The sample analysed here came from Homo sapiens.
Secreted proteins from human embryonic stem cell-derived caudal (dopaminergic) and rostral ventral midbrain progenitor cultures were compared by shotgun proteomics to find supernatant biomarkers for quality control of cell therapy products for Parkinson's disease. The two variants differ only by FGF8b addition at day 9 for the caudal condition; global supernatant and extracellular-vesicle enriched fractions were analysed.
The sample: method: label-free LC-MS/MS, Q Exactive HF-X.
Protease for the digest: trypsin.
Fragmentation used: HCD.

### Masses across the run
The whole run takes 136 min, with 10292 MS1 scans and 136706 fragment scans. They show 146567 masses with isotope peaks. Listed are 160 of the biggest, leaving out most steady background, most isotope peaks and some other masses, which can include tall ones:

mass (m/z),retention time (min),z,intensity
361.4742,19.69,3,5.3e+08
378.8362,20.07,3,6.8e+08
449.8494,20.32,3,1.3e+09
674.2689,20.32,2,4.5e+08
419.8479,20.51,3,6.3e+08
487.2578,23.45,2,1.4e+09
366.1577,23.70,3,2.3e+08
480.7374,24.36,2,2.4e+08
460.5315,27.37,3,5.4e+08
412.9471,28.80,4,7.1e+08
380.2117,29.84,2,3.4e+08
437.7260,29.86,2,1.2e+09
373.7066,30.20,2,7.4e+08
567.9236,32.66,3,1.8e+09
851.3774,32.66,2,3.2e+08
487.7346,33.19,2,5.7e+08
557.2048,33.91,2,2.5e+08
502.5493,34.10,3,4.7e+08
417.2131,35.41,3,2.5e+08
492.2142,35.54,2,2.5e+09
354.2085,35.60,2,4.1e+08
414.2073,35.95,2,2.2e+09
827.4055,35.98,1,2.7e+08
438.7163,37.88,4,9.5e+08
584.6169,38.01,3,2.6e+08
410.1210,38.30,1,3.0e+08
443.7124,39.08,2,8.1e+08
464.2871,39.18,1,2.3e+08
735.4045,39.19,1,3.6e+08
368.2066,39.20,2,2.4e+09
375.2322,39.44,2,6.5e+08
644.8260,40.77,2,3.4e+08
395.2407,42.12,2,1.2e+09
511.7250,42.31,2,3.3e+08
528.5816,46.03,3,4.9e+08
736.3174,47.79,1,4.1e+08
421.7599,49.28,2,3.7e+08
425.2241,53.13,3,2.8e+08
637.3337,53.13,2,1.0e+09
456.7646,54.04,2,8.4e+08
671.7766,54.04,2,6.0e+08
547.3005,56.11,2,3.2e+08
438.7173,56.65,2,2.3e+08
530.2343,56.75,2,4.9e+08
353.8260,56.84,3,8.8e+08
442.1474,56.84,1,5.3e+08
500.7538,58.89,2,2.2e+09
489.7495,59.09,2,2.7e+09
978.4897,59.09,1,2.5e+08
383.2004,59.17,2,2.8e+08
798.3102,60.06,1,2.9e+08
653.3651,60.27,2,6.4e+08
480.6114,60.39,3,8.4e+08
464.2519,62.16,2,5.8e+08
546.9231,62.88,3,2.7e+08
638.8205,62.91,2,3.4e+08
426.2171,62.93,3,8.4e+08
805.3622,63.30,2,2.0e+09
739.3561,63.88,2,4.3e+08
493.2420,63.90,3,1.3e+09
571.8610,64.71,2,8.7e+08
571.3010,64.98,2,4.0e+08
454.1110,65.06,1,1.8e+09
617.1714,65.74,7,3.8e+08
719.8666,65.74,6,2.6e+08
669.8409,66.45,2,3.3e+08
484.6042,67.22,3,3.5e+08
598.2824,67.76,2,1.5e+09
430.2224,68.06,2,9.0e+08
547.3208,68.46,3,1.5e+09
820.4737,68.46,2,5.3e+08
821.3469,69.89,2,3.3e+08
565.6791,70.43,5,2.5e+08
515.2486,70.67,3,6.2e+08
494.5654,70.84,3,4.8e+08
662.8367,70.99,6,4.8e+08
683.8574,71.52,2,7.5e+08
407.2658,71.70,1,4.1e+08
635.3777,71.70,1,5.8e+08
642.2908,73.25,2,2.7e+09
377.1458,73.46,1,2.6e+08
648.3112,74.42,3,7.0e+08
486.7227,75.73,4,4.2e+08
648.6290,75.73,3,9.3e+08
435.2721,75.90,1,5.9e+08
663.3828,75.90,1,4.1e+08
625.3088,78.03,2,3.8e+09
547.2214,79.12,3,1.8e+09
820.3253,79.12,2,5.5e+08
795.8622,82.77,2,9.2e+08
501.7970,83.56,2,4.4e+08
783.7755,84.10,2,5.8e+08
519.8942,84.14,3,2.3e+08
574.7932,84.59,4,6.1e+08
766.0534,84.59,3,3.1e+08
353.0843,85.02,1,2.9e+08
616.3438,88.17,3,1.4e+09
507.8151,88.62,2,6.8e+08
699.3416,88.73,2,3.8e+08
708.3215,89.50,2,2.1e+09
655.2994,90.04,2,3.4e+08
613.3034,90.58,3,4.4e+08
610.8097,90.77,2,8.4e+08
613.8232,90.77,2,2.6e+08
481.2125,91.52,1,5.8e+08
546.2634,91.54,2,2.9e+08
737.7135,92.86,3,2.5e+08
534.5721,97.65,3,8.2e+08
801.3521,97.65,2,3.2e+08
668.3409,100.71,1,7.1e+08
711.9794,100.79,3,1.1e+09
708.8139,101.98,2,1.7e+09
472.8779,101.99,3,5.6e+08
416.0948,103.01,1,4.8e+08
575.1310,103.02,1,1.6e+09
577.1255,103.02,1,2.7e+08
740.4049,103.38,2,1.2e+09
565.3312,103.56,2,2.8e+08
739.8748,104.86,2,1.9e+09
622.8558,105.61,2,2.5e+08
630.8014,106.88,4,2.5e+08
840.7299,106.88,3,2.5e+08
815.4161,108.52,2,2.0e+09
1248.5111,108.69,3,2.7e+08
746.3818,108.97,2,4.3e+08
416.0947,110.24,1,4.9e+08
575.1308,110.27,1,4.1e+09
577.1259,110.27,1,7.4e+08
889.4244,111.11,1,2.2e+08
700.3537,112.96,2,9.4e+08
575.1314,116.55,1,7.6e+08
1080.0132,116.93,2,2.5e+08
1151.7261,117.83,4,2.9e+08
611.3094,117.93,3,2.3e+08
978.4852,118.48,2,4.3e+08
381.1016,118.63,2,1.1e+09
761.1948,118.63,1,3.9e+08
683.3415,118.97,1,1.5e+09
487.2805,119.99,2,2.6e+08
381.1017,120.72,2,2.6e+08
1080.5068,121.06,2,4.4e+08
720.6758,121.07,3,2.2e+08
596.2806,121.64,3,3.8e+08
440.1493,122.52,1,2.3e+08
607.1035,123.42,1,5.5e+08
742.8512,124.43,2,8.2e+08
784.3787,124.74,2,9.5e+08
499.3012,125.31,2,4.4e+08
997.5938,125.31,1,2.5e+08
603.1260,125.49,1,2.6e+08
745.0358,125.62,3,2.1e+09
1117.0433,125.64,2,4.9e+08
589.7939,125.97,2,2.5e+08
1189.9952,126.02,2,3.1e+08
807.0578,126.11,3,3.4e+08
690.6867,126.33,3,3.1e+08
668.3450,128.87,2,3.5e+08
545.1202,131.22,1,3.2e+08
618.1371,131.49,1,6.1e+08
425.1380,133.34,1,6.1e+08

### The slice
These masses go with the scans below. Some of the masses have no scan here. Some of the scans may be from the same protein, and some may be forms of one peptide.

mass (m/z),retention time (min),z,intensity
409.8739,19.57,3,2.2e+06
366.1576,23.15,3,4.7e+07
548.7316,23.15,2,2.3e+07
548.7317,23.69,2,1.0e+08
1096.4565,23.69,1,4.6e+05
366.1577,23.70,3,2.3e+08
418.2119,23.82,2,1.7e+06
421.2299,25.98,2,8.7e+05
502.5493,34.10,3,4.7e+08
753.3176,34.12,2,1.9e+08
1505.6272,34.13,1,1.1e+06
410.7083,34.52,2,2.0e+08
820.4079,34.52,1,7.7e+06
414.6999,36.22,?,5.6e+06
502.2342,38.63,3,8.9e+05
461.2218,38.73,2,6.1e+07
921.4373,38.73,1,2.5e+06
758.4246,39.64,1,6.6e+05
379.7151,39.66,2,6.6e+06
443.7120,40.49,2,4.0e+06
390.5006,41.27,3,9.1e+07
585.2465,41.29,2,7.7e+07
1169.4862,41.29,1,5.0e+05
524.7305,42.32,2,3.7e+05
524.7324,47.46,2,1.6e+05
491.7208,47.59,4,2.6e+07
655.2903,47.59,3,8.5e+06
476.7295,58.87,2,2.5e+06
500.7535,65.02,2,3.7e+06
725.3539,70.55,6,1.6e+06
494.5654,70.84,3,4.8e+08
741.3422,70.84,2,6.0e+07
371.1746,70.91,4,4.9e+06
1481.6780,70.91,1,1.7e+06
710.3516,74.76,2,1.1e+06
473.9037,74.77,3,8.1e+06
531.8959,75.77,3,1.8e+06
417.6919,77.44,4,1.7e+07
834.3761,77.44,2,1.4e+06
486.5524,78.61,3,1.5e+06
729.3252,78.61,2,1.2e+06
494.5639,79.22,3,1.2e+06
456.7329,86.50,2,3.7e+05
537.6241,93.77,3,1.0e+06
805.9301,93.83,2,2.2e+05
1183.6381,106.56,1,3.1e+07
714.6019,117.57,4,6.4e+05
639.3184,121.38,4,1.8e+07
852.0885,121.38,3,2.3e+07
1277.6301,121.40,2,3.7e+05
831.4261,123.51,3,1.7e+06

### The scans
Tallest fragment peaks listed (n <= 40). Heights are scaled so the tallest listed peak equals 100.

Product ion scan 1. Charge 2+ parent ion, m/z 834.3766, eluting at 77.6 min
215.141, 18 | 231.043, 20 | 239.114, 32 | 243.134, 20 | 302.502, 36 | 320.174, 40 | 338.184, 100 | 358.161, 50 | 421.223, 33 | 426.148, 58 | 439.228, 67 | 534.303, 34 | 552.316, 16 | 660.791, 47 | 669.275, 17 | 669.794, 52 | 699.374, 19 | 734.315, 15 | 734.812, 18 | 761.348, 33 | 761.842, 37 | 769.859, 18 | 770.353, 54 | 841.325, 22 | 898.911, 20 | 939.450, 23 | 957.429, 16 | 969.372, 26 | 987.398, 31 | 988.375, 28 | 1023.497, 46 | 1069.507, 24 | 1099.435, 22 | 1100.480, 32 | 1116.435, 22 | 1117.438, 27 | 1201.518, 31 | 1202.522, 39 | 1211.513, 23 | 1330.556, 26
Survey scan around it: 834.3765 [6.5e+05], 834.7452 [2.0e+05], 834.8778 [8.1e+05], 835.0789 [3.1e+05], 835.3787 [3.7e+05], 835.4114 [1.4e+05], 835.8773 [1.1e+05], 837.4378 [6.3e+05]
Assignment: SLHTLFGDELC(gsh)K (0.35)
Protein: Albumin (ALB, P02769, Bos taurus), a common contaminant, if the peptide is right
Assignments: 969.372 [y6]; 1116.435 [y7]; 1330.556 [y9]; 734.315 [y10^2+]; 338.184 [b3]; 439.228 [b4]; 552.316 [b5]; 699.374 [b6]; 1211.513 [y8-18]; 320.174 [b3-18]; 421.223 [b4-18]; 534.303 [b5-18]; 358.161 [DEL internal]; 734.812 [y10^2+ M+1]; 1117.438 [y7 M+1]

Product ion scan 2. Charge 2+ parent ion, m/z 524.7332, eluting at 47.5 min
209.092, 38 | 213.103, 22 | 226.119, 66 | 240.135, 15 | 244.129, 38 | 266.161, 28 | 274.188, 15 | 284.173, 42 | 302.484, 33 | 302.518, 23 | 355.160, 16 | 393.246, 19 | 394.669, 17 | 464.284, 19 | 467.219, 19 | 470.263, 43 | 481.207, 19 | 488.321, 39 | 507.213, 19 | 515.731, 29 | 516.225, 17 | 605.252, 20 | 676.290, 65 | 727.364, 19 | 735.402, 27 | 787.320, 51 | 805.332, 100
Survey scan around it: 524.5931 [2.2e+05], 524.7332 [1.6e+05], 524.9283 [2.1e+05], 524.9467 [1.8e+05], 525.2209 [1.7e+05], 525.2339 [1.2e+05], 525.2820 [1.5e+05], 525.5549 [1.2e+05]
Assignment: DKEAC(cys)VHK (0.90)
Protein: Serotransferrin (TF, P02787)
Assignments: 284.173 [y2]; 605.252 [y4]; 676.290 [y5]; 805.332 [y6]; 467.219 [y7^2+]; 244.129 [b2]; 266.161 [y2-18]; 787.320 [y6-18]; 226.119 [b2-18]; 355.160 [b3-18]; 515.731 [p-18^2+]; 516.225 [p-17^2+]

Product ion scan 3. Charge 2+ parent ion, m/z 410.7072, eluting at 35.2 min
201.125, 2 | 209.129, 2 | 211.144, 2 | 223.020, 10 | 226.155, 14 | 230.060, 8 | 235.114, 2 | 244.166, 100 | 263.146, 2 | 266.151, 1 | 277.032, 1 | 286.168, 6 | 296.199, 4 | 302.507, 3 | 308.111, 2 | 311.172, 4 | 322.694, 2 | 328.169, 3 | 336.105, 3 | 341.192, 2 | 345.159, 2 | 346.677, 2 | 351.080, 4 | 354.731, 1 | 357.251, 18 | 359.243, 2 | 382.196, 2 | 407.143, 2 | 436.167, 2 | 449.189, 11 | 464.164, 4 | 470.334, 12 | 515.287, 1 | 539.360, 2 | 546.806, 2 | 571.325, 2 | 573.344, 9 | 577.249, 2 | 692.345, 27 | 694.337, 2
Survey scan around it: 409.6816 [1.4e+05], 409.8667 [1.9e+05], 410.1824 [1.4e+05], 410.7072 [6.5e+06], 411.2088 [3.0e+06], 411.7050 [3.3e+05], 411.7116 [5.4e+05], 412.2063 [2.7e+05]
Assignment: GAC(cys)LLPK (0.90)
Protein: Albumin (ALB, P02769, Bos taurus), a common contaminant
Assignments: 244.166 [y2]; 357.251 [y3]; 470.334 [y4]; 692.345 [y5]; 346.677 [y5^2+]; 382.196 [y6^2+]; 351.080 [b3]; 464.164 [b4]; 577.249 [b5]; 226.155 [y2-18]; 436.167 [a4]; 211.144 [LP internal]; 308.111 [C(cys)L-28 internal]; 336.105 [C(cys)L internal]; 407.143 [AC(cys)L internal]; 449.189 [C(cys)LL internal]

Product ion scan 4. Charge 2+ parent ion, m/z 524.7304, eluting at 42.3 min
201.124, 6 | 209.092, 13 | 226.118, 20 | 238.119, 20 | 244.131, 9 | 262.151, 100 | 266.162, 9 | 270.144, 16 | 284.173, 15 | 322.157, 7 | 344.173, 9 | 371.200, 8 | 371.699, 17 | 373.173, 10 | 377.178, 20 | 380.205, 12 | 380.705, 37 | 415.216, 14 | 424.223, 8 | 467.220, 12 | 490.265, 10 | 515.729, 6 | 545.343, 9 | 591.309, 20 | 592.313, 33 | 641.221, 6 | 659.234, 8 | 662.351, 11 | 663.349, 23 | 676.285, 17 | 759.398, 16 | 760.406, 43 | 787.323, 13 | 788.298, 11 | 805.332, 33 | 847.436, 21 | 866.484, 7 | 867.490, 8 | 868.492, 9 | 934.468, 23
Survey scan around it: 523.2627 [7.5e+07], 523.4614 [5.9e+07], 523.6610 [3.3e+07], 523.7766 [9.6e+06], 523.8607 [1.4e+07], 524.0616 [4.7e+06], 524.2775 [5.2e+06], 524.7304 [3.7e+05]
The same precursor as scan 2, but 5 min earlier. Recurring here: scan 2's b2, y2, y6 and y7^2+.
Assignment: DKEAC(cys)VHK (0.85)
Protein: Serotransferrin (TF, P02787)
Assignments: 284.173 [y2]; 805.332 [y6]; 467.220 [y7^2+]; 244.131 [b2]; 373.173 [b3]; 266.162 [y2-18]; 787.323 [y6-18]; 226.118 [b2-18]; 515.729 [p-18^2+]

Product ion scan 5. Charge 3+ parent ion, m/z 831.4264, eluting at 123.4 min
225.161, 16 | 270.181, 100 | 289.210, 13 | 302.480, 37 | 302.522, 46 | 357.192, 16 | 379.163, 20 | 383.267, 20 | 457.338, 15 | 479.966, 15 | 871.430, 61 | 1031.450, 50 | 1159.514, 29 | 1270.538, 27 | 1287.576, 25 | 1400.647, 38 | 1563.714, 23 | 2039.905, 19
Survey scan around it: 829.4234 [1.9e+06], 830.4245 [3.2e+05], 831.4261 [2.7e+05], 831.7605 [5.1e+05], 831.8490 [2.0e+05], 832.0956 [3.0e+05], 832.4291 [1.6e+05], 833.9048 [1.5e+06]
Assignment: GLVLIAFSQYLQQC(cam)PFDEHVK (0.90)
Protein: Albumin (ALB, P02769, Bos taurus), a common contaminant
Assignments: 871.430 [y7]; 1031.450 [y8]; 1159.514 [y9]; 1287.576 [y10]; 1400.647 [y11]; 1563.714 [y12]; 270.181 [b3]; 383.267 [b4]; 1270.538 [y10-17]; 379.163 [SQY internal]

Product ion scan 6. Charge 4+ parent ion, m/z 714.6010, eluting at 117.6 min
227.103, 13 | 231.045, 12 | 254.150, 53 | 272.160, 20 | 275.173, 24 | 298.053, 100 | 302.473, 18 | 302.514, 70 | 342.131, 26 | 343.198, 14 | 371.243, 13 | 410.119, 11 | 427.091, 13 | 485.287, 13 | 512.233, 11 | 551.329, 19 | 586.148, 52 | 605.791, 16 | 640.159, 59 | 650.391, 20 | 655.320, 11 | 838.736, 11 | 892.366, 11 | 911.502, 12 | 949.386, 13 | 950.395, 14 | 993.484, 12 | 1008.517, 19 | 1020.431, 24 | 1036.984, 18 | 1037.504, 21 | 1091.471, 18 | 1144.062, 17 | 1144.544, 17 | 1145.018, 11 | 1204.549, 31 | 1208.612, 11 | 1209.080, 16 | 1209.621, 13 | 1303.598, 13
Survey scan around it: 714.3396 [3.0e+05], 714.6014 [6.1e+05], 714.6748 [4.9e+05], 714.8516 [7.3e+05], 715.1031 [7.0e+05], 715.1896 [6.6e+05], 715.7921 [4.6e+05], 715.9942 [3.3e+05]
Assignment: ATVAPEDVSEVIFGHVLAAGC(cys)GQNPVR (0.40)
Protein: Acetyl-CoA acetyltransferase, cytosolic (ACAT2, Q9BWD1), if the peptide is right
Assignments: 371.243 [y3]; 485.287 [y4]; 892.366 [y7]; 949.386 [y8]; 1020.431 [y9]; 1091.471 [y10]; 1204.549 [y11]; 993.484 [y18^2+]; 1036.984 [y19^2+]; 1144.062 [y21^2+]; 272.160 [b3]; 343.198 [b4]; 254.150 [b3-18]; 342.131 [PED internal]; 950.395 [y8 M+1]

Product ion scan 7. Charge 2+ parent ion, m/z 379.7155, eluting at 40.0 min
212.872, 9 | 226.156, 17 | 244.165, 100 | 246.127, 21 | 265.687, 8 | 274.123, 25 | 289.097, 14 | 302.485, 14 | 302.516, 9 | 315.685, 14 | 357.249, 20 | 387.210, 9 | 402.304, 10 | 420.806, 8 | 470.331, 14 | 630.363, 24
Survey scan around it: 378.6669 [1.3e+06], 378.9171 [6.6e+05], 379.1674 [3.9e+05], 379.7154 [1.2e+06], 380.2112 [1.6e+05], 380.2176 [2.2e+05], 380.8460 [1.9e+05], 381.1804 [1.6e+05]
Against scan 3, this peptide measures about 61.98 Da lighter. The peaks in common include that scan's y2, y3 and y4. Shifted by that mass, divided by the ion's charge: that scan's b3 to 289.097, y5 to 630.363, y5^2+ to 315.685.
Assignment: GAC(cam)LLPK (0.99)
Protein: Albumin (ALB, P02769, Bos taurus), a common contaminant
Assignments: 244.165 [y2]; 357.249 [y3]; 470.331 [y4]; 630.363 [y5]; 315.685 [y5^2+]; 289.097 [b3]; 226.156 [y2-18]; 246.127 [C(cam)L-28 internal]; 274.123 [C(cam)L internal]

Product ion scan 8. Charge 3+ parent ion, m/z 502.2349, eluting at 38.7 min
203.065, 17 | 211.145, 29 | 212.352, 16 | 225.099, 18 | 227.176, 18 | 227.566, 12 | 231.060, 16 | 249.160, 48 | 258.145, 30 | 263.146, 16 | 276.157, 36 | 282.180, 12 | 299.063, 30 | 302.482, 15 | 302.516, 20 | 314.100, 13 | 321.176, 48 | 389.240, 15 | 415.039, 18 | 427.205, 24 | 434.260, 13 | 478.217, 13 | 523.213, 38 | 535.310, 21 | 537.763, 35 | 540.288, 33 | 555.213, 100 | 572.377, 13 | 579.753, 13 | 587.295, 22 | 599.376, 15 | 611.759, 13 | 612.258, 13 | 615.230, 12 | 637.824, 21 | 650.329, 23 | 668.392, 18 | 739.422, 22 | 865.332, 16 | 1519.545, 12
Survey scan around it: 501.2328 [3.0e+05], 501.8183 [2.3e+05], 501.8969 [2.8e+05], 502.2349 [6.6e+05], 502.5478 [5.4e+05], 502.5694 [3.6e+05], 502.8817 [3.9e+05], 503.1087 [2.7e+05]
Assignment: DDTVC(cys)LAKLHDR (0.90)
Protein: Serotransferrin (TF, P02787)
Assignments: 427.205 [y3]; 540.288 [y4]; 668.392 [y5]; 739.422 [y6]; 537.763 [y8^2+]; 587.295 [y9^2+]; 637.824 [y10^2+]; 231.060 [b2]; 314.100 [b3-18]; 203.065 [a2]

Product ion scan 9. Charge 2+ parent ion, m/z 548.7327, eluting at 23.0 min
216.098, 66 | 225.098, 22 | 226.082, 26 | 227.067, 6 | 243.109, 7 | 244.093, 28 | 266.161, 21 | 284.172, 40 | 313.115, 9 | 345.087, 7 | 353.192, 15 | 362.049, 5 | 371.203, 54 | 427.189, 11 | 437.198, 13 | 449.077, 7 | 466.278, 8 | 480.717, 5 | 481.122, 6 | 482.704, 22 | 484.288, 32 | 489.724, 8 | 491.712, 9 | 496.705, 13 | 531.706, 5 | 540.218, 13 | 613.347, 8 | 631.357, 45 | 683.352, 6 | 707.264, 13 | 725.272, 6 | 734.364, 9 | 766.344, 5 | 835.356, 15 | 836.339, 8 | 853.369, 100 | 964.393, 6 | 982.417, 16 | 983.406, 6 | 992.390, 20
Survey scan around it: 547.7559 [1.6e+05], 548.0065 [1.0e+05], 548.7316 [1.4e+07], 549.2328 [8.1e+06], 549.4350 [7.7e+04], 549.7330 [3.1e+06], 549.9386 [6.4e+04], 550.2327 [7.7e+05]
Assignment: NEC(cys)FLSHK (0.90)
Protein: Albumin (ALB, P02769, Bos taurus), a common contaminant
Assignments: 284.172 [y2]; 371.203 [y3]; 484.288 [y4]; 631.357 [y5]; 853.369 [y6]; 427.189 [y6^2+]; 982.417 [y7]; 491.712 [y7^2+]; 244.093 [b2]; 266.161 [y2-18]; 353.192 [y3-18]; 466.278 [y4-18]; 613.347 [y5-18]; 835.356 [y6-18]; 836.339 [y6-17]; 964.393 [y7-18]; 482.704 [y7-18^2+]; 226.082 [b2-18]; 227.067 [b2-17]; 449.077 [b3-17]; 216.098 [a2]; 540.218 [p-17^2+]; 225.098 [SH internal]

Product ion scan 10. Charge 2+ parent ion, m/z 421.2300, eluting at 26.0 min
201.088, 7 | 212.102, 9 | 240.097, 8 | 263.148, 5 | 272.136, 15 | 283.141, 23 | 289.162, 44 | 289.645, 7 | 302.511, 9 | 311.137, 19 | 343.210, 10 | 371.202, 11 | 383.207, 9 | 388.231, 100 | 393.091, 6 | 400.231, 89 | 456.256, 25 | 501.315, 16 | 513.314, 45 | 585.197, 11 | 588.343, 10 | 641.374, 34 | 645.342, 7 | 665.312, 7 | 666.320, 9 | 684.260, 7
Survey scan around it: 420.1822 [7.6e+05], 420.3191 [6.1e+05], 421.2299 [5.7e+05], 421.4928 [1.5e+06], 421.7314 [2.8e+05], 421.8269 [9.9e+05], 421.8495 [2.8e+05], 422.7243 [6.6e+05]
Assignment: EAGALGPAR (0.99)
Protein: Receptor-type tyrosine-protein phosphatase S (PTPRS, Q13332)
Assignments: 343.210 [y3]; 400.231 [y4]; 513.314 [y5]; 641.374 [y7]; 201.088 [b2]; 383.207 [y4-17]; 240.097 [b3-18]; 311.137 [b4-18]

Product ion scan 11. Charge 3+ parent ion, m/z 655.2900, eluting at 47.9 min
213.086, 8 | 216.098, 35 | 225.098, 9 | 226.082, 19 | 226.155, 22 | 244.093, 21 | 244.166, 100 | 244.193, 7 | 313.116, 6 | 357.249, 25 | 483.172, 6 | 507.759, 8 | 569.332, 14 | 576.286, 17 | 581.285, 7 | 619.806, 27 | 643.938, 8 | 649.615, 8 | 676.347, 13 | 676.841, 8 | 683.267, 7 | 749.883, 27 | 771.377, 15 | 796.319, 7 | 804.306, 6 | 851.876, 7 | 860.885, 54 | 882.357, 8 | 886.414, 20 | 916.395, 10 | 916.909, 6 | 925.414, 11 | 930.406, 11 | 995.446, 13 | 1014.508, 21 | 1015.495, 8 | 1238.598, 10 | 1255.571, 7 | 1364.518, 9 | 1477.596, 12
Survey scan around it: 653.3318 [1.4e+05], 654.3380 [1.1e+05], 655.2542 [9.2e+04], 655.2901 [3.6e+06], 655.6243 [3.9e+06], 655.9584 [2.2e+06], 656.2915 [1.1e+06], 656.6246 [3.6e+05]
Against scan 9, the neutral mass is about 867.40 Da heavier. Recurring here: scan 9's b2. Moved by the same mass, divided by the ion's charge: scan 9's y3 to 1238.598 (y11 here), y6^2+ to 860.885 (y14^2+ here), y7^2+ to 925.414 (y15^2+ here).
Assignment: NEC(cys)FLSHKDDSPDLPK (0.90)
Protein: Albumin (ALB, P02769, Bos taurus), a common contaminant
Assignments: 244.166 [y2]; 357.249 [y3]; 569.332 [y5]; 771.377 [y7]; 886.414 [y8]; 1014.508 [y9]; 507.759 [y9^2+]; 576.286 [y10^2+]; 1238.598 [y11]; 619.806 [y11^2+]; 676.347 [y12^2+]; 749.883 [y13^2+]; 860.885 [y14^2+]; 925.414 [y15^2+]; 244.093 [b2]; 804.306 [b13^2+]; 226.155 [y2-18]; 851.876 [y14-18^2+]; 916.395 [y15-18^2+]; 916.909 [y15-17^2+]; 226.082 [b2-18]; 216.098 [a2]; 649.615 [p-17^3+]; 213.086 [PD internal]; 225.098 [SH internal]; 483.172 [C(cys)FL internal]

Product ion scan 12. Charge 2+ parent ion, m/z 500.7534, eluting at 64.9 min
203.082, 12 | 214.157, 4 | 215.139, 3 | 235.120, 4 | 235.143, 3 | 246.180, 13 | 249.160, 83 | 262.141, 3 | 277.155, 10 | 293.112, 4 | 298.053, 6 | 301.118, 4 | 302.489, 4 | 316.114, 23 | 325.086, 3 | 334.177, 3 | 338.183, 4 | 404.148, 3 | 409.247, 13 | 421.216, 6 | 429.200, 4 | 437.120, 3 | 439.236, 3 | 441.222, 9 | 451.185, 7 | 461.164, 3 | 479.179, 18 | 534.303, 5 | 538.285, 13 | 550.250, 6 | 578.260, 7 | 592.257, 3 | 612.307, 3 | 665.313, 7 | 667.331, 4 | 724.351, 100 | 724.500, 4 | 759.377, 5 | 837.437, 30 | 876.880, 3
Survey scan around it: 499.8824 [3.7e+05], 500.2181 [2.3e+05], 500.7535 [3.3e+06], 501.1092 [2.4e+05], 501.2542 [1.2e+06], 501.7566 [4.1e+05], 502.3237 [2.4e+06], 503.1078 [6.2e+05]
Assignment: YLGEEYVK (0.99)
Protein: Serotransferrin (TF, P02787)
Assignments: 246.180 [y2]; 409.247 [y3]; 538.285 [y4]; 667.331 [y5]; 724.351 [y6]; 837.437 [y7]; 277.155 [b2]; 334.177 [b3]; 592.257 [b5]; 249.160 [a2]; 293.112 [EY internal]; 316.114 [GEE internal]; 429.200 [LGEE internal]; 479.179 [GEEY internal]

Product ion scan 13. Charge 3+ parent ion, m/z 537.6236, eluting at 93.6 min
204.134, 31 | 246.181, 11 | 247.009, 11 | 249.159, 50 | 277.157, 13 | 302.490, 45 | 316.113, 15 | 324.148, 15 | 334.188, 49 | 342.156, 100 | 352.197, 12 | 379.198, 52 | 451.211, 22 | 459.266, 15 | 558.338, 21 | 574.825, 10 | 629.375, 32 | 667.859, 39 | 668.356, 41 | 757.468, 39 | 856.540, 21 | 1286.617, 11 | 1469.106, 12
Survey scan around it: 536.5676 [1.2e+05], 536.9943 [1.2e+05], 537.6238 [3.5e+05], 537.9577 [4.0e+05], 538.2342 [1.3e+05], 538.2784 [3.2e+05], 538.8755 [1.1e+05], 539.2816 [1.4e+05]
Assignment: YLGEEYVKAVGNLR (0.99)
Protein: Serotransferrin (TF, P02787)
Assignments: 459.266 [y4]; 558.338 [y5]; 629.375 [y6]; 757.468 [y7]; 856.540 [y8]; 574.825 [y10^2+]; 667.859 [y12^2+]; 277.157 [b2]; 249.159 [a2]; 316.113 [GEE internal]; 668.356 [y12^2+ M+1]

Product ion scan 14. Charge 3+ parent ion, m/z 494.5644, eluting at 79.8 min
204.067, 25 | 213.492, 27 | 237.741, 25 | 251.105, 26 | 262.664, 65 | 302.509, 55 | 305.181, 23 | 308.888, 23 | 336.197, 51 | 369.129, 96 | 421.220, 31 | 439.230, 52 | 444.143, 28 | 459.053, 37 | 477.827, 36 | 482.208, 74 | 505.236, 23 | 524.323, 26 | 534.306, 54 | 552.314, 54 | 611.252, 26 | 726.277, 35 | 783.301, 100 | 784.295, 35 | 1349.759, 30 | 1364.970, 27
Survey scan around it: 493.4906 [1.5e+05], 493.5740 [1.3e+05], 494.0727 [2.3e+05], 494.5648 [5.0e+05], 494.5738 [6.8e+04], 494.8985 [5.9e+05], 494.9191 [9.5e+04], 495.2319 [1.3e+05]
Assignment: SLHTLFGDELC(cys)K (0.90)
Protein: Albumin (ALB, P02769, Bos taurus), a common contaminant
Assignments: 369.129 [y2]; 482.208 [y3]; 611.252 [y4]; 726.277 [y5]; 783.301 [y6]; 439.230 [b4]; 552.314 [b5]; 421.220 [b4-18]; 534.306 [b5-18]

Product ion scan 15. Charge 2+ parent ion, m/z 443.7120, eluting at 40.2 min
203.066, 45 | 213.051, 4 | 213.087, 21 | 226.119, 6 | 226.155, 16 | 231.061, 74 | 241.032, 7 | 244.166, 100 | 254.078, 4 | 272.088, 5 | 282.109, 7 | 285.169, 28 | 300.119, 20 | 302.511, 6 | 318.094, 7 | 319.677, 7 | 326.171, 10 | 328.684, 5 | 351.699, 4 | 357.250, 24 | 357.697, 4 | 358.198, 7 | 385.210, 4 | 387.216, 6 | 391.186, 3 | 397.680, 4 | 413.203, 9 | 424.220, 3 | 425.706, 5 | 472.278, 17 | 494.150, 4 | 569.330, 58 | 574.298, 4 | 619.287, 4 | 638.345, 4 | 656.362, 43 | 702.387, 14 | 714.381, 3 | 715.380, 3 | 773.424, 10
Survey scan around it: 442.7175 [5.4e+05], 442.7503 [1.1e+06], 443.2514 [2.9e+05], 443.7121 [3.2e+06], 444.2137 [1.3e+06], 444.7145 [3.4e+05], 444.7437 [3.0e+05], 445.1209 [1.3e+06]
Relative to scan 11, the neutral mass is about 1077.44 Da lighter. Shared peaks include that scan's y2, y3 and y5.
Assignment: DDSPDLPK (0.99)
Protein: Albumin (ALB, P02769, Bos taurus), a common contaminant
Assignments: 244.166 [y2]; 357.250 [y3]; 472.278 [y4]; 569.330 [y5]; 285.169 [y5^2+]; 656.362 [y6]; 328.684 [y6^2+]; 231.061 [b2]; 318.094 [b3]; 226.155 [y2-18]; 319.677 [y6-18^2+]; 213.051 [b2-18]; 203.066 [a2]; 213.087 [PD internal]; 282.109 [DSP-18 internal]; 300.119 [DSP internal]; 326.171 [PDL internal]; 413.203 [SPDL internal]

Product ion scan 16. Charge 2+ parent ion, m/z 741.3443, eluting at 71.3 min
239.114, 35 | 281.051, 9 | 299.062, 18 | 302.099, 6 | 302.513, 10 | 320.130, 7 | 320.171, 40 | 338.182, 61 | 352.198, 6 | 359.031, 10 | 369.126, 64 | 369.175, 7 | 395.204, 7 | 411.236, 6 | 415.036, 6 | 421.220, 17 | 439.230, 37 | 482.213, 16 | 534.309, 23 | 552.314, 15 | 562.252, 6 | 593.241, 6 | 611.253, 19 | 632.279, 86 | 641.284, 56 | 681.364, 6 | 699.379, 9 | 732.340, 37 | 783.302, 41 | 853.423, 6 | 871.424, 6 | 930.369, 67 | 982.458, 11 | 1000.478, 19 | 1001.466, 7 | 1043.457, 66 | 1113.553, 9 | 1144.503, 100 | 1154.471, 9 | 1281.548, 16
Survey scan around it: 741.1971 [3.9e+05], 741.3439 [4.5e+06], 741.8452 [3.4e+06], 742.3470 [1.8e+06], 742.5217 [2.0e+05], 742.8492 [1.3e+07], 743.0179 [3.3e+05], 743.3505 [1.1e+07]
The same neutral mass as scan 14, in a different charge state, but 9 min earlier. Shared peaks include scan 14's b4, b5, y2, y3, y4 and y6.
Assignment: SLHTLFGDELC(cys)K (0.90)
Protein: Albumin (ALB, P02769, Bos taurus), a common contaminant
Assignments: 369.126 [y2]; 482.213 [y3]; 611.253 [y4]; 783.302 [y6]; 930.369 [y7]; 1043.457 [y8]; 1144.503 [y9]; 1281.548 [y10]; 641.284 [y10^2+]; 338.182 [b3]; 439.230 [b4]; 552.314 [b5]; 699.379 [b6]; 871.424 [b8]; 1000.478 [b9]; 1113.553 [b10]; 593.241 [y4-18]; 632.279 [y10-18^2+]; 320.171 [b3-18]; 421.220 [b4-18]; 534.309 [b5-18]; 853.423 [b8-18]; 982.458 [b9-18]; 411.236 [a4]; 732.340 [p-18^2+]; 239.114 [HT internal]; 302.099 [GDE internal]; 352.198 [LHT internal]

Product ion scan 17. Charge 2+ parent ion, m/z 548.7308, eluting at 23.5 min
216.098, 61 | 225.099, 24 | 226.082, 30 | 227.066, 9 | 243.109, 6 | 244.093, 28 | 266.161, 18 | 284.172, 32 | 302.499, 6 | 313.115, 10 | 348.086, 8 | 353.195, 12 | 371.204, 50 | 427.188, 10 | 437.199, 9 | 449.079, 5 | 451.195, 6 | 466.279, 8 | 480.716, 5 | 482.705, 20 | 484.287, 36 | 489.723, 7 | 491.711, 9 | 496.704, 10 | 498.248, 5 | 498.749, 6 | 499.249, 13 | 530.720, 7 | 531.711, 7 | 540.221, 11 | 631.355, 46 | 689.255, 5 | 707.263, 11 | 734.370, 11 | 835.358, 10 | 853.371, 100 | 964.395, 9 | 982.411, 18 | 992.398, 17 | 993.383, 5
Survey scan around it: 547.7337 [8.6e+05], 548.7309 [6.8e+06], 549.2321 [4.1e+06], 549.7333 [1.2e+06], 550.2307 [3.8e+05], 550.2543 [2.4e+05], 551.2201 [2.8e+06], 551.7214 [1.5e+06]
The same precursor as scan 9. Shared peaks include scan 9's y2, y3, y4, y5, y6, y6^2+, y7 and y7^2+.
Assignment: NEC(cys)FLSHK (0.90)
Protein: Albumin (ALB, P02769, Bos taurus), a common contaminant
Assignments: 284.172 [y2]; 371.204 [y3]; 484.287 [y4]; 631.355 [y5]; 853.371 [y6]; 427.188 [y6^2+]; 982.411 [y7]; 491.711 [y7^2+]; 244.093 [b2]; 266.161 [y2-18]; 353.195 [y3-18]; 466.279 [y4-18]; 835.358 [y6-18]; 964.395 [y7-18]; 482.705 [y7-18^2+]; 226.082 [b2-18]; 227.066 [b2-17]; 449.079 [b3-17]; 216.098 [a2]; 540.221 [p-17^2+]; 225.099 [SH internal]

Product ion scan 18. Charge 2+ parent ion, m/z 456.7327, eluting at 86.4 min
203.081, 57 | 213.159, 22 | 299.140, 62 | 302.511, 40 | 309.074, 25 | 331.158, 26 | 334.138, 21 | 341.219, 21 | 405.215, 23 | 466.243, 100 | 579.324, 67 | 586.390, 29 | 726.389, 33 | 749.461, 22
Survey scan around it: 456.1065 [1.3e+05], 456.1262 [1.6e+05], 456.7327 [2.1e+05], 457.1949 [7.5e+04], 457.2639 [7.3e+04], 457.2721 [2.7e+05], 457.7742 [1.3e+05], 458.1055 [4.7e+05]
Assignment: DAFLYQR (0.95)
Protein: Protein SERAC1 (SERAC1, Q96JX3)
Assignments: 466.243 [y3]; 579.324 [y4]; 726.389 [y5]; 334.138 [b3]; 405.215 [LYQ internal]

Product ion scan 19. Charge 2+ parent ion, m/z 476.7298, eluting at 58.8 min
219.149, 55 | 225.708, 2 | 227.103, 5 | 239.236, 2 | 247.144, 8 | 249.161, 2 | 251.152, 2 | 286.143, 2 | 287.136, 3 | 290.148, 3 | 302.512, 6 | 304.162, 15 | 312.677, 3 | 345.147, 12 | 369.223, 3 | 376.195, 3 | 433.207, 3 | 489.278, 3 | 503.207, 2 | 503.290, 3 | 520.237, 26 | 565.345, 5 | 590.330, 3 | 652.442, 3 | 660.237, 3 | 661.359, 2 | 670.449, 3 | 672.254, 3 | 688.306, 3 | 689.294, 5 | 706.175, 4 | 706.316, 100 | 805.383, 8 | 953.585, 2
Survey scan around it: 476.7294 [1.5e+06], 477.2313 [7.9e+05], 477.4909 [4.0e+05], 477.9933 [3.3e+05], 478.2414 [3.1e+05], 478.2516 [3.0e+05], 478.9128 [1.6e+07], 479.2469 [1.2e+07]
Assignment: FVWSEER (0.99)
Protein: Protein shisa-5 (SHISA5, Q8N114)
Assignments: 304.162 [y2]; 433.207 [y3]; 520.237 [y4]; 706.316 [y5]; 805.383 [y6]; 247.144 [b2]; 287.136 [y2-17]; 503.207 [y4-17]; 688.306 [y5-18]; 689.294 [y5-17]; 345.147 [y5-17^2+]; 219.149 [a2]

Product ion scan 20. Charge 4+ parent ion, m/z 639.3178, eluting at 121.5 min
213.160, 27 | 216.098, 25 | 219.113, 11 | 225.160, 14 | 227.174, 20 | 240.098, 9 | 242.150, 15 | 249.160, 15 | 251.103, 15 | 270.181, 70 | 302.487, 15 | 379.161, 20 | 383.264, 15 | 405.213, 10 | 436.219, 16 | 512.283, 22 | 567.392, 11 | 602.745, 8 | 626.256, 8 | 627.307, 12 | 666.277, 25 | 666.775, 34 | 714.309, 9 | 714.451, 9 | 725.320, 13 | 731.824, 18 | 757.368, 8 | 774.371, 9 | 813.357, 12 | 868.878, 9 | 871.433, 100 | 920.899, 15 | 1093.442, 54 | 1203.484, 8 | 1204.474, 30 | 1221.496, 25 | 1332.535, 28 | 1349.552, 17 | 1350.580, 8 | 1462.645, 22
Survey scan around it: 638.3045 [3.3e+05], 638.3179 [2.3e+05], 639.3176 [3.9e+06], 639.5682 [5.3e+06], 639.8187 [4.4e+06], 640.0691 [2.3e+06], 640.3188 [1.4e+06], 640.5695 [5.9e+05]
Relative to scan 5, the neutral mass is about 61.98 Da heavier. Shared peaks include that scan's b3, b4 and y7. Moved by the same mass: scan 5's y8 to 1093.442, y9 to 1221.496, y10 to 1349.552, y11 to 1462.645.
Assignment: GLVLIAFSQYLQQC(cys)PFDEHVK (0.90)
Protein: Albumin (ALB, P02769, Bos taurus), a common contaminant
Assignments: 512.283 [y4]; 627.307 [y5]; 774.371 [y6]; 871.433 [y7]; 436.219 [y7^2+]; 1093.442 [y8]; 1221.496 [y9]; 1349.552 [y10]; 1462.645 [y11]; 731.824 [y11^2+]; 813.357 [y12^2+]; 920.899 [y14^2+]; 270.181 [b3]; 383.264 [b4]; 567.392 [b6]; 714.451 [b7]; 1203.484 [y9-18]; 1204.474 [y9-17]; 602.745 [y9-17^2+]; 1332.535 [y10-17]; 666.277 [y10-18^2+]; 666.775 [y10-17^2+]; 868.878 [y13-17^2+]; 213.160 [LV internal]; 216.098 [SQ internal]; 219.113 [AF internal]; 227.174 [LI internal]; 242.150 [LQ internal]; 379.161 [SQY internal]; 405.213 [QYL internal]; 626.256 [PFDEH internal]; 725.320 [PFDEHV internal]

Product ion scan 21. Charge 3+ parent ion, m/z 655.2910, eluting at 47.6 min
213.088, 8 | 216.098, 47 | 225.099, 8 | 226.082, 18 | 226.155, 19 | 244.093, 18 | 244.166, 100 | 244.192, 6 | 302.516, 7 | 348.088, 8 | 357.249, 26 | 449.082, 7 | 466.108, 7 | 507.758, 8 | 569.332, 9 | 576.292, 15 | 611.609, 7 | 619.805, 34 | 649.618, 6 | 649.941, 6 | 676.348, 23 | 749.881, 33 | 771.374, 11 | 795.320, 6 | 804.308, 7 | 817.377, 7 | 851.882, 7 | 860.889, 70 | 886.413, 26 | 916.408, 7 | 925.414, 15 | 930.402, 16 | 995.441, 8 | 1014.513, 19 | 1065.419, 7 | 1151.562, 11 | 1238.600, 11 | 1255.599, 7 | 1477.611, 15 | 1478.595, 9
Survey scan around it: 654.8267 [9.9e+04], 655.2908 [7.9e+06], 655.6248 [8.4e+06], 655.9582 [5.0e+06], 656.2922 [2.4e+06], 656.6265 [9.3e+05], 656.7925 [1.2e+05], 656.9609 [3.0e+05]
Same precursor as scan 11 and at about the same time. Recurring here: that scan's y9^2+, y10^2+, y11, y11^2+, y12^2+, y13^2+, y14^2+ and y15^2+.
Assignment: NEC(cys)FLSHKDDSPDLPK (0.90)
Protein: Albumin (ALB, P02769, Bos taurus), a common contaminant
Assignments: 244.166 [y2]; 357.249 [y3]; 569.332 [y5]; 886.413 [y8]; 1014.513 [y9]; 507.758 [y9^2+]; 1151.562 [y10]; 576.292 [y10^2+]; 1238.600 [y11]; 619.805 [y11^2+]; 676.348 [y12^2+]; 749.881 [y13^2+]; 860.889 [y14^2+]; 925.414 [y15^2+]; 244.093 [b2]; 466.108 [b3]; 804.308 [b13^2+]; 226.155 [y2-18]; 851.882 [y14-18^2+]; 916.408 [y15-18^2+]; 226.082 [b2-18]; 449.082 [b3-17]; 216.098 [a2]; 649.618 [p-17^3+]; 213.088 [PD internal]; 225.099 [SH internal]

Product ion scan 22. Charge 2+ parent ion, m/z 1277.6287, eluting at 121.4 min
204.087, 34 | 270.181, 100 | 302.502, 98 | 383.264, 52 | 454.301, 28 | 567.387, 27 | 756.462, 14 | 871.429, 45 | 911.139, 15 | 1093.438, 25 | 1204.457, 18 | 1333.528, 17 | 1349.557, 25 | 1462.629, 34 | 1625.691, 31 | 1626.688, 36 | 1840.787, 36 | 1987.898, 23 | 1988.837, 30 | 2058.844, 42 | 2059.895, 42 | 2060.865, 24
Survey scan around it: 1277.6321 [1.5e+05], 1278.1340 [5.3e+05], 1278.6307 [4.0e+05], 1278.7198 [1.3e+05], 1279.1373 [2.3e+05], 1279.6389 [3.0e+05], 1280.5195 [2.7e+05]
Assignment: GLVLIAFSQYLQQC(cys)PFDEHVK (0.40)
Protein: Albumin (ALB, P02769, Bos taurus), a common contaminant, if the peptide is right
Assignments: 871.429 [y7]; 1093.438 [y8]; 1349.557 [y10]; 1462.629 [y11]; 1625.691 [y12]; 1840.787 [y14]; 270.181 [b3]; 383.264 [b4]; 567.387 [b6]; 1204.457 [y9-17]; 1626.688 [y12 M+1]

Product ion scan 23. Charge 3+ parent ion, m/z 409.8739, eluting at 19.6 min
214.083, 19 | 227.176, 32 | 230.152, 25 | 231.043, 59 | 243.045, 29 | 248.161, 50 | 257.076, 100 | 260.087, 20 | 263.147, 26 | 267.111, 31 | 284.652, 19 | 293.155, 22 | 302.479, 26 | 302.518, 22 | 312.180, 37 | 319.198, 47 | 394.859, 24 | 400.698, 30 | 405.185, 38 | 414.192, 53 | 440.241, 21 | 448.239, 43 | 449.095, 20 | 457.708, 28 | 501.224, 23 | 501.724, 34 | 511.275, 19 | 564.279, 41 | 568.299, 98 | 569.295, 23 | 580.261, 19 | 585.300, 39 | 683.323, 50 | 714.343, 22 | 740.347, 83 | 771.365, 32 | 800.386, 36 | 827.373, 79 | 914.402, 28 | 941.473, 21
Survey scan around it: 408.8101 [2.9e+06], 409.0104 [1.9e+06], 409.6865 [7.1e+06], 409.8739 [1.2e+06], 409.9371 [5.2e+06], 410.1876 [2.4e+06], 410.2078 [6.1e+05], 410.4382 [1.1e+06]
Assignment: ILSSSGDGAQHR (0.99)
Protein: Serine protease 23 (PRSS23, O95084)
Assignments: 312.180 [y2]; 440.241 [y3]; 511.275 [y4]; 568.299 [y5]; 284.652 [y5^2+]; 683.323 [y6]; 740.347 [y7]; 827.373 [y8]; 414.192 [y8^2+]; 914.402 [y9]; 457.708 [y9^2+]; 501.224 [y10^2+]; 227.176 [b2]; 405.185 [y8-18^2+]; 260.087 [SGD internal]

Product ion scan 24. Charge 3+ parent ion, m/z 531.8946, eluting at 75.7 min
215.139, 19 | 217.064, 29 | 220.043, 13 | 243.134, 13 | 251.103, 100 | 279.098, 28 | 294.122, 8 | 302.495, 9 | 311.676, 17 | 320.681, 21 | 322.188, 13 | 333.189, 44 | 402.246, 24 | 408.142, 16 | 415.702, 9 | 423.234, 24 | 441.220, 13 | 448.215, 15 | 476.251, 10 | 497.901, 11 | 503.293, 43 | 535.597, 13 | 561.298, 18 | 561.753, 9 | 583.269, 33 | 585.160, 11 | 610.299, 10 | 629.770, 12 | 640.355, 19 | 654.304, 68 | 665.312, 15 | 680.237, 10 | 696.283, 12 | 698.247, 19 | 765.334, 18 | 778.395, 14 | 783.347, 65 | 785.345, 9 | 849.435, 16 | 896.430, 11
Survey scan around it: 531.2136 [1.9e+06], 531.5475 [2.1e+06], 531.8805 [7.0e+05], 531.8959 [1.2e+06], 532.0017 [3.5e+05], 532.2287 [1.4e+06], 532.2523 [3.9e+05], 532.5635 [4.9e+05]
Assignment: C(cys)STSSLLEAC(cam)TFR (0.80)
Protein: Serotransferrin (TF, P02787), if the peptide is right
Assignments: 322.188 [y2]; 423.234 [y3]; 583.269 [y4]; 654.304 [y5]; 783.347 [y6]; 896.430 [y7]; 585.160 [b5]; 698.247 [b6]; 765.334 [y6-18]; 680.237 [b6-18]

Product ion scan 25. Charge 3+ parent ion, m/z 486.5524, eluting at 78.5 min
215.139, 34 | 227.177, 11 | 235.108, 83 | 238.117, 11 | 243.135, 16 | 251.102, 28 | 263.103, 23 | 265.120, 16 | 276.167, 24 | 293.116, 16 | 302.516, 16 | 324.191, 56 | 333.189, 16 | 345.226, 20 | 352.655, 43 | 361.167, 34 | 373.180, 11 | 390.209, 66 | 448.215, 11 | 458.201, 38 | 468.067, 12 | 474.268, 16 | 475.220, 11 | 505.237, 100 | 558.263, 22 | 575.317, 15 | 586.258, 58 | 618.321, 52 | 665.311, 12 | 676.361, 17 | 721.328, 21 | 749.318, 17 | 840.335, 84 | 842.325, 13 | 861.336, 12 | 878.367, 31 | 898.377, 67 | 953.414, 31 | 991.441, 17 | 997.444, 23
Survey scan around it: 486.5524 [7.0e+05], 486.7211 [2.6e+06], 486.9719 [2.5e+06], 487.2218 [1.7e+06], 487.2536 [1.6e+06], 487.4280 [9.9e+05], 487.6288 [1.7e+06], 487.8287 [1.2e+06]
Assignment: DFTPVC(cys)TTELGR (0.90)
Protein: Peroxiredoxin-6 (PRDX6, P30041)
Assignments: 345.226 [y3]; 474.268 [y4]; 575.317 [y5]; 676.361 [y6]; 898.377 [y7]; 997.444 [y8]; 263.103 [b2]; 235.108 [a2]

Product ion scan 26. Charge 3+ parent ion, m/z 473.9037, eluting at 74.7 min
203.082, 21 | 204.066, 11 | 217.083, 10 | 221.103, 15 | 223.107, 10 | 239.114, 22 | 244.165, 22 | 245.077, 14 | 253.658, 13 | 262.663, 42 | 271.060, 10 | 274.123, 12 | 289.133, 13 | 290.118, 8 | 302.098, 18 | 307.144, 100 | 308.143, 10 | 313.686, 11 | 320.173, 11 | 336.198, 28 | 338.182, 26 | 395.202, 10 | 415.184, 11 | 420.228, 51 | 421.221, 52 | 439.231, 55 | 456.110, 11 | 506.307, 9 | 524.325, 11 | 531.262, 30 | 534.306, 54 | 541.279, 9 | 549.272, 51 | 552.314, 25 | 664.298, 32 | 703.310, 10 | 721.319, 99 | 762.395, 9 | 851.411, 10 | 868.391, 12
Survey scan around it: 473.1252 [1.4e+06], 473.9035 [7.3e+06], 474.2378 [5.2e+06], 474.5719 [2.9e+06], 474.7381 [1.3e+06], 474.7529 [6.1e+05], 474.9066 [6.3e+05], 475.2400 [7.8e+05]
Compared with scan 14, this peptide measures about 61.98 Da lighter. Shared peaks include that scan's b4 and b5. Shifted by that mass: that scan's y2 to 307.144, y3 to 420.228, y4 to 549.272, y5 to 664.298, y6 to 721.319.
Assignment: SLHTLFGDELC(cam)K (0.99)
Protein: Albumin (ALB, P02769, Bos taurus), a common contaminant
Assignments: 307.144 [y2]; 420.228 [y3]; 549.272 [y4]; 664.298 [y5]; 721.319 [y6]; 868.391 [y7]; 338.182 [b3]; 439.231 [b4]; 552.314 [b5]; 289.133 [y2-18]; 290.118 [y2-17]; 531.262 [y4-18]; 703.310 [y6-18]; 320.173 [b3-18]; 421.221 [b4-18]; 534.306 [b5-18]; 217.083 [DE-28 internal]; 221.103 [HT-18 internal]; 239.114 [HT internal]; 245.077 [DE internal]; 274.123 [LC(cam) internal]; 302.098 [GDE internal]; 415.184 [GDEL internal]

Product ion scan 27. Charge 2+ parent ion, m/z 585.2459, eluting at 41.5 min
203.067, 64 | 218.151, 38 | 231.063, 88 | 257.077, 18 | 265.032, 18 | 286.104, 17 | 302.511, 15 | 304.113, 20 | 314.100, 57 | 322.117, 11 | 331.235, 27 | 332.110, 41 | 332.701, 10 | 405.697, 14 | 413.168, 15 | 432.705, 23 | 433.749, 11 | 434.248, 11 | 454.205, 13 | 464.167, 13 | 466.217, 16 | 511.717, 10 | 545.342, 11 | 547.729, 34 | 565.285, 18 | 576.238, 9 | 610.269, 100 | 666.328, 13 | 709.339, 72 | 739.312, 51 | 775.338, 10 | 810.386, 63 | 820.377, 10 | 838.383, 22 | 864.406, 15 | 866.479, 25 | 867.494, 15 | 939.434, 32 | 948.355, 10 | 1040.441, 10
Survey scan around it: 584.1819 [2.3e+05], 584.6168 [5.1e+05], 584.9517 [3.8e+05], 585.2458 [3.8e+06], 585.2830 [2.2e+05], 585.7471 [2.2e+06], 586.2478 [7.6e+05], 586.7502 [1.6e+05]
Assignment: DDTVC(gsh)LAK (0.90)
Protein: Serotransferrin (TF, P02787)
Assignments: 218.151 [y2]; 331.235 [y3]; 739.312 [y4]; 838.383 [y5]; 939.434 [y6]; 231.063 [b2]; 332.110 [b3]; 314.100 [b3-18]; 413.168 [b4-18]; 203.067 [a2]; 304.113 [a3]; 576.238 [p-18^2+]

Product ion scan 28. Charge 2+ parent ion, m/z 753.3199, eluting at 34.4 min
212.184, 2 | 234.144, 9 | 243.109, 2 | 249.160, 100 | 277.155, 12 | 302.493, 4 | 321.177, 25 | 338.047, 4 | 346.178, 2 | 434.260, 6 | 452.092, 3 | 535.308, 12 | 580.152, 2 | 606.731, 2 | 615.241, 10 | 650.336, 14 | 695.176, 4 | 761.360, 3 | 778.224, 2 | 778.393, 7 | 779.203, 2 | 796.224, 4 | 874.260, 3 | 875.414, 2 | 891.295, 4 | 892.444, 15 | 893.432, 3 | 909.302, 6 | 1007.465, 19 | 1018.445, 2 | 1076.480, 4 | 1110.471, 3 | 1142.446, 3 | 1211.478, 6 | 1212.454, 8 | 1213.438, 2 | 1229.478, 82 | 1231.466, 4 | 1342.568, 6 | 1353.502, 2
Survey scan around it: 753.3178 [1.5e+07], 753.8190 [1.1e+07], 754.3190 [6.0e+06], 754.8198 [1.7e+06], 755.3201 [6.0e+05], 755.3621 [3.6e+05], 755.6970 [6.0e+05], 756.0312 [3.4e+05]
Assignment: YIC(cys)DNQDTISSK (0.90)
Protein: Albumin (ALB, P02769, Bos taurus), a common contaminant
Assignments: 234.144 [y2]; 321.177 [y3]; 434.260 [y4]; 535.308 [y5]; 650.336 [y6]; 778.393 [y7]; 892.444 [y8]; 1007.465 [y9]; 1229.478 [y10]; 615.241 [y10^2+]; 1342.568 [y11]; 277.155 [b2]; 761.360 [y7-17]; 875.414 [y8-17]; 1211.478 [y10-18]; 1212.454 [y10-17]; 606.731 [y10-17^2+]; 249.160 [a2]; 243.109 [NQ internal]; 338.047 [C(cys)D internal]; 452.092 [C(cys)DN internal]; 580.152 [C(cys)DNQ internal]

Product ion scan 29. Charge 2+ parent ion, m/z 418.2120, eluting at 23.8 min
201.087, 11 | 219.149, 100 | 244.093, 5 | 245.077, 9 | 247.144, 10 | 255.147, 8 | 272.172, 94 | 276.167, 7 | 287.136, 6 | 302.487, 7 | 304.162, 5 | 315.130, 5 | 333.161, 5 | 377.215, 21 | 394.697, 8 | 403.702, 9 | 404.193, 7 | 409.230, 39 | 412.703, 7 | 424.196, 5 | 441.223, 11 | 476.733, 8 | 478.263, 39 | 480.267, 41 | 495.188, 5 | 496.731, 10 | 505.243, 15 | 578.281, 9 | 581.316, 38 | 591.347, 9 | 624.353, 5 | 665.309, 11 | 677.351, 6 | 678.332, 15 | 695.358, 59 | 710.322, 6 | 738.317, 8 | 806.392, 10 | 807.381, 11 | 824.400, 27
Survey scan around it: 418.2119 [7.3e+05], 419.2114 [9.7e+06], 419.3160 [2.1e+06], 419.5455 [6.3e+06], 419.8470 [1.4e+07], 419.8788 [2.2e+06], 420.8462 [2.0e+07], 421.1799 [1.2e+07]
Assignment: EDITTTR (0.90)
Protein: Receptor-type tyrosine-protein phosphatase S (PTPRS, Q13332)
Assignments: 276.167 [y2]; 377.215 [y3]; 478.263 [y4]; 591.347 [y5]; 245.077 [b2]
Likely interfering peptide: FVGGAENTAHPR (3+), giving 247.144 [b2]; 272.172 [y2]; 409.230 [y3]; 480.267 [y4]; 581.316 [y5]; 695.358 [y6]; 824.400 [y7]

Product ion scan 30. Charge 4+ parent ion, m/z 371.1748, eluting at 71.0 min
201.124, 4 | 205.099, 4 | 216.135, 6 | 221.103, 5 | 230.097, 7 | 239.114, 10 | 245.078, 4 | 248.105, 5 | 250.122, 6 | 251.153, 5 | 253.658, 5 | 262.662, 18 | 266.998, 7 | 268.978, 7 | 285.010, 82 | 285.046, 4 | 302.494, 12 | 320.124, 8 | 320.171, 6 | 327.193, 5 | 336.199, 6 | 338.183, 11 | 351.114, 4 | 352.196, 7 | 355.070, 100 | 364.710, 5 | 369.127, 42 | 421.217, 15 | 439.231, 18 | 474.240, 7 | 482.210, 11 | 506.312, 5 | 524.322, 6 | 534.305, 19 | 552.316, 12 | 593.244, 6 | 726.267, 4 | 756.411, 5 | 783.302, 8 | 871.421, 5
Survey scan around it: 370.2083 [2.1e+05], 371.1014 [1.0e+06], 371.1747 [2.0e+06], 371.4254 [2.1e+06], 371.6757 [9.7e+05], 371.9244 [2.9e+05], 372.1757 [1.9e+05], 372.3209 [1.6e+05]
The same neutral mass as scan 14, at another charge, but 9 min earlier. Recurring here: that scan's b4, b5, y2, y3 and y6.
Assignment: SLHTLFGDELC(cys)K (0.90)
Protein: Albumin (ALB, P02769, Bos taurus), a common contaminant
Assignments: 369.127 [y2]; 482.210 [y3]; 783.302 [y6]; 201.124 [b2]; 338.183 [b3]; 439.231 [b4]; 552.316 [b5]; 756.411 [b7]; 351.114 [y2-18]; 593.244 [y4-18]; 320.171 [b3-18]; 421.217 [b4-18]; 534.305 [b5-18]; 524.322 [a5]; 320.124 [FGD internal]; 352.196 [LHT internal]

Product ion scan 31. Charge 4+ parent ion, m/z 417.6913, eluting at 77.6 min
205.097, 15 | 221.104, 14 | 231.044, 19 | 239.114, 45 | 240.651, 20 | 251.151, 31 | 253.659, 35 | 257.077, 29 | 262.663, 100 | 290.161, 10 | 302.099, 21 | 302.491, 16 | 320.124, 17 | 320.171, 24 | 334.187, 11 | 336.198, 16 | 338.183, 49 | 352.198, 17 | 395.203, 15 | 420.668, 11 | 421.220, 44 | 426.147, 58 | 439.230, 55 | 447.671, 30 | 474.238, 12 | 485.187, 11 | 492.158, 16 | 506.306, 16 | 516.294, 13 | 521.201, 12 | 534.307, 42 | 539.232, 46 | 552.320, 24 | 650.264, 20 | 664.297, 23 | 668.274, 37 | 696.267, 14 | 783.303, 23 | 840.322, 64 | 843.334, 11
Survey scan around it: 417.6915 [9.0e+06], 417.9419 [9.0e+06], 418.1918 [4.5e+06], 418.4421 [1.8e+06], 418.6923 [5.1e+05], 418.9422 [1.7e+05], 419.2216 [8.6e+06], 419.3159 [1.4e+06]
Assignment: SLHTLFGDELC(gsh)K (0.40)
Protein: Albumin (ALB, P02769, Bos taurus), a common contaminant, if the peptide is right
Assignments: 668.274 [y3]; 485.187 [y6^2+]; 338.183 [b3]; 439.230 [b4]; 552.320 [b5]; 650.264 [y3-18]; 447.671 [y5-18^2+]; 320.171 [b3-18]; 421.220 [b4-18]; 534.307 [b5-18]; 302.099 [GDE internal]; 320.124 [FGD internal]; 334.187 [LHT-18 internal]; 352.198 [LHT internal]

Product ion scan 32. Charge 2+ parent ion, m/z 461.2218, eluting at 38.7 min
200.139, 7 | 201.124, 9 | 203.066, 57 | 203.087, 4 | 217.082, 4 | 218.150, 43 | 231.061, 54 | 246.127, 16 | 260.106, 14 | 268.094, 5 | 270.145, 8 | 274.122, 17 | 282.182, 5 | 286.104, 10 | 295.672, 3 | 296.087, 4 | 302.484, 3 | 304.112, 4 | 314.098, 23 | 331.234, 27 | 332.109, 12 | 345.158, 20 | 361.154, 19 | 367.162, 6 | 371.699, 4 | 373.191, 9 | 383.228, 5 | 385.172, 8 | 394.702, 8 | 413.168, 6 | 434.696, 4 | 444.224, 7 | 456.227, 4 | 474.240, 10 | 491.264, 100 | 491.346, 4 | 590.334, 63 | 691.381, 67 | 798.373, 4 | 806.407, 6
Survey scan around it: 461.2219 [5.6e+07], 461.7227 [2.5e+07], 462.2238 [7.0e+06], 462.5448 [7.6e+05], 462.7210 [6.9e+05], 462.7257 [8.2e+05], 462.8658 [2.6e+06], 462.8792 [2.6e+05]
Against scan 27, the neutral mass is about 248.05 Da lighter. Recurring here: scan 27's b2, b3, y2 and y3. Shifted by that mass: that scan's y4 to 491.264, y5 to 590.334, y6 to 691.381.
Assignment: DDTVC(cam)LAK (0.99)
Protein: Serotransferrin (TF, P02787)
Assignments: 218.150 [y2]; 331.234 [y3]; 491.264 [y4]; 590.334 [y5]; 295.672 [y5^2+]; 691.381 [y6]; 806.407 [y7]; 231.061 [b2]; 332.109 [b3]; 200.139 [y2-18]; 201.124 [y2-17]; 474.240 [y4-17]; 394.702 [y7-18^2+]; 314.098 [b3-18]; 413.168 [b4-18]; 203.066 [a2]; 304.112 [a3]; 217.082 [DT internal]; 246.127 [C(cam)L-28 internal]; 260.106 [VC(cam) internal]; 274.122 [C(cam)L internal]; 345.158 [C(cam)LA internal]; 361.154 [TVC(cam) internal]; 373.191 [VC(cam)L internal]; 444.224 [VC(cam)LA internal]

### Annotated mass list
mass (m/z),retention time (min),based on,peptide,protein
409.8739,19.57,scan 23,ILSSSGDGAQHR,PRSS23
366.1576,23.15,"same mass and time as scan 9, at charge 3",NEC(cys)FLSHK,"ALB of Bos taurus, a contaminant"
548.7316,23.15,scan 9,NEC(cys)FLSHK,"ALB of Bos taurus, a contaminant"
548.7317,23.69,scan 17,NEC(cys)FLSHK,"ALB of Bos taurus, a contaminant"
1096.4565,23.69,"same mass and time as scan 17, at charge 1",NEC(cys)FLSHK,"ALB of Bos taurus, a contaminant"
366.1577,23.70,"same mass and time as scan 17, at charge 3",NEC(cys)FLSHK,"ALB of Bos taurus, a contaminant"
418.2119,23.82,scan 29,EDITTTR,PTPRS
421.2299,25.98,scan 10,EAGALGPAR,PTPRS
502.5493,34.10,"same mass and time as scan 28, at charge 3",YIC(cys)DNQDTISSK,"ALB of Bos taurus, a contaminant"
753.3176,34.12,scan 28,YIC(cys)DNQDTISSK,"ALB of Bos taurus, a contaminant"
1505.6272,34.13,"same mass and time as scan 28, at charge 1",YIC(cys)DNQDTISSK,"ALB of Bos taurus, a contaminant"
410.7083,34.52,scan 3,GAC(cys)LLPK,"ALB of Bos taurus, a contaminant"
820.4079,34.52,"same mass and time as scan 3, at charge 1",GAC(cys)LLPK,"ALB of Bos taurus, a contaminant"
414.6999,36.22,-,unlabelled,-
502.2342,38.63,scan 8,DDTVC(cys)LAKLHDR,TF
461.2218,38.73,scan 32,DDTVC(cam)LAK,TF
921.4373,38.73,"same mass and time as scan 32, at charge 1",DDTVC(cam)LAK,TF
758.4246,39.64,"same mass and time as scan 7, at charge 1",GAC(cam)LLPK,"ALB of Bos taurus, a contaminant"
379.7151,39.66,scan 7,GAC(cam)LLPK,"ALB of Bos taurus, a contaminant"
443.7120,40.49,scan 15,DDSPDLPK,"ALB of Bos taurus, a contaminant"
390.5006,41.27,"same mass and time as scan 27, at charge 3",DDTVC(gsh)LAK,TF
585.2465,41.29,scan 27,DDTVC(gsh)LAK,TF
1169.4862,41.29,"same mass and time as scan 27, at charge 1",DDTVC(gsh)LAK,TF
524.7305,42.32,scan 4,DKEAC(cys)VHK,TF
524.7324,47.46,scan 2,DKEAC(cys)VHK,TF
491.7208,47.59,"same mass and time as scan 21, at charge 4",NEC(cys)FLSHKDDSPDLPK,"ALB of Bos taurus, a contaminant"
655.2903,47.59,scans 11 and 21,NEC(cys)FLSHKDDSPDLPK,"ALB of Bos taurus, a contaminant"
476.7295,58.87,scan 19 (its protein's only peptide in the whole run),FVWSEER,SHISA5 (rests on one peptide)
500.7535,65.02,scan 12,YLGEEYVK,TF
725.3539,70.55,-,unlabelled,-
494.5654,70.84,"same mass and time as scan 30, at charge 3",SLHTLFGDELC(cys)K,"ALB of Bos taurus, a contaminant"
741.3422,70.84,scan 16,SLHTLFGDELC(cys)K,"ALB of Bos taurus, a contaminant"
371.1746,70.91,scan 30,SLHTLFGDELC(cys)K,"ALB of Bos taurus, a contaminant"
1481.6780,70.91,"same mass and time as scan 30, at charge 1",SLHTLFGDELC(cys)K,"ALB of Bos taurus, a contaminant"
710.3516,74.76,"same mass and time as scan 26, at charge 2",SLHTLFGDELC(cam)K,"ALB of Bos taurus, a contaminant"
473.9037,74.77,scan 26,SLHTLFGDELC(cam)K,"ALB of Bos taurus, a contaminant"
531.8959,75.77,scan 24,C(cys)STSSLLEAC(cam)TFR (uncertain),"TF, if the peptide is right"
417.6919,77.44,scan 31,SLHTLFGDELC(gsh)K (only a guess),"ALB of Bos taurus, a contaminant, if the peptide is right"
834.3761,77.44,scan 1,SLHTLFGDELC(gsh)K (only a guess),"ALB of Bos taurus, a contaminant, if the peptide is right"
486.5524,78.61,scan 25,DFTPVC(cys)TTELGR,PRDX6
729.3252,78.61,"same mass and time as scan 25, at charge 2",DFTPVC(cys)TTELGR,PRDX6
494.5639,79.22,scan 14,SLHTLFGDELC(cys)K,"ALB of Bos taurus, a contaminant"
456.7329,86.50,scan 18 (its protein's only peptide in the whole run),DAFLYQR,SERAC1 (rests on one peptide)
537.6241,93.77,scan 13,YLGEEYVKAVGNLR,TF
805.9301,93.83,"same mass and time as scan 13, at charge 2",YLGEEYVKAVGNLR,TF
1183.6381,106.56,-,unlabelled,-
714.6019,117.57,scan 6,ATVAPEDVSEVIFGHVLAAGC(cys)GQNPVR (only a guess),"ACAT2, if the peptide is right"
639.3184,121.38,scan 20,GLVLIAFSQYLQQC(cys)PFDEHVK,"ALB of Bos taurus, a contaminant"
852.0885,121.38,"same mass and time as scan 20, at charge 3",GLVLIAFSQYLQQC(cys)PFDEHVK,"ALB of Bos taurus, a contaminant"
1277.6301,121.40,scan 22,GLVLIAFSQYLQQC(cys)PFDEHVK (only a guess),"ALB of Bos taurus, a contaminant, if the peptide is right"
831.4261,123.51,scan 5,GLVLIAFSQYLQQC(cam)PFDEHVK,"ALB of Bos taurus, a contaminant"

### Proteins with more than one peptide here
- Scans 2, 4, 8, 12, 13, 27 and 32: 5 peptides of Serotransferrin (TF, P02787). These scans cover residues 611-618, 652-663 and 669-682 of its 698 residues. Scan 24 may belong here too.
- Scans 3, 5, 7, 9, 11, 14, 15, 16, 17, 20, 21, 26, 28 and 30: 7 peptides of Albumin (ALB, P02769, Bos taurus), a common contaminant. These scans cover residues 45-65, 89-100, 123-138, 198-204 and 286-297 of its 607 residues. Scans 1, 22 and 31 may belong here too.
- Scans 10 and 29: 2 peptides of Receptor-type tyrosine-protein phosphatase S (PTPRS, Q13332). These scans cover residues 380-386 and 971-979 of its 1948 residues.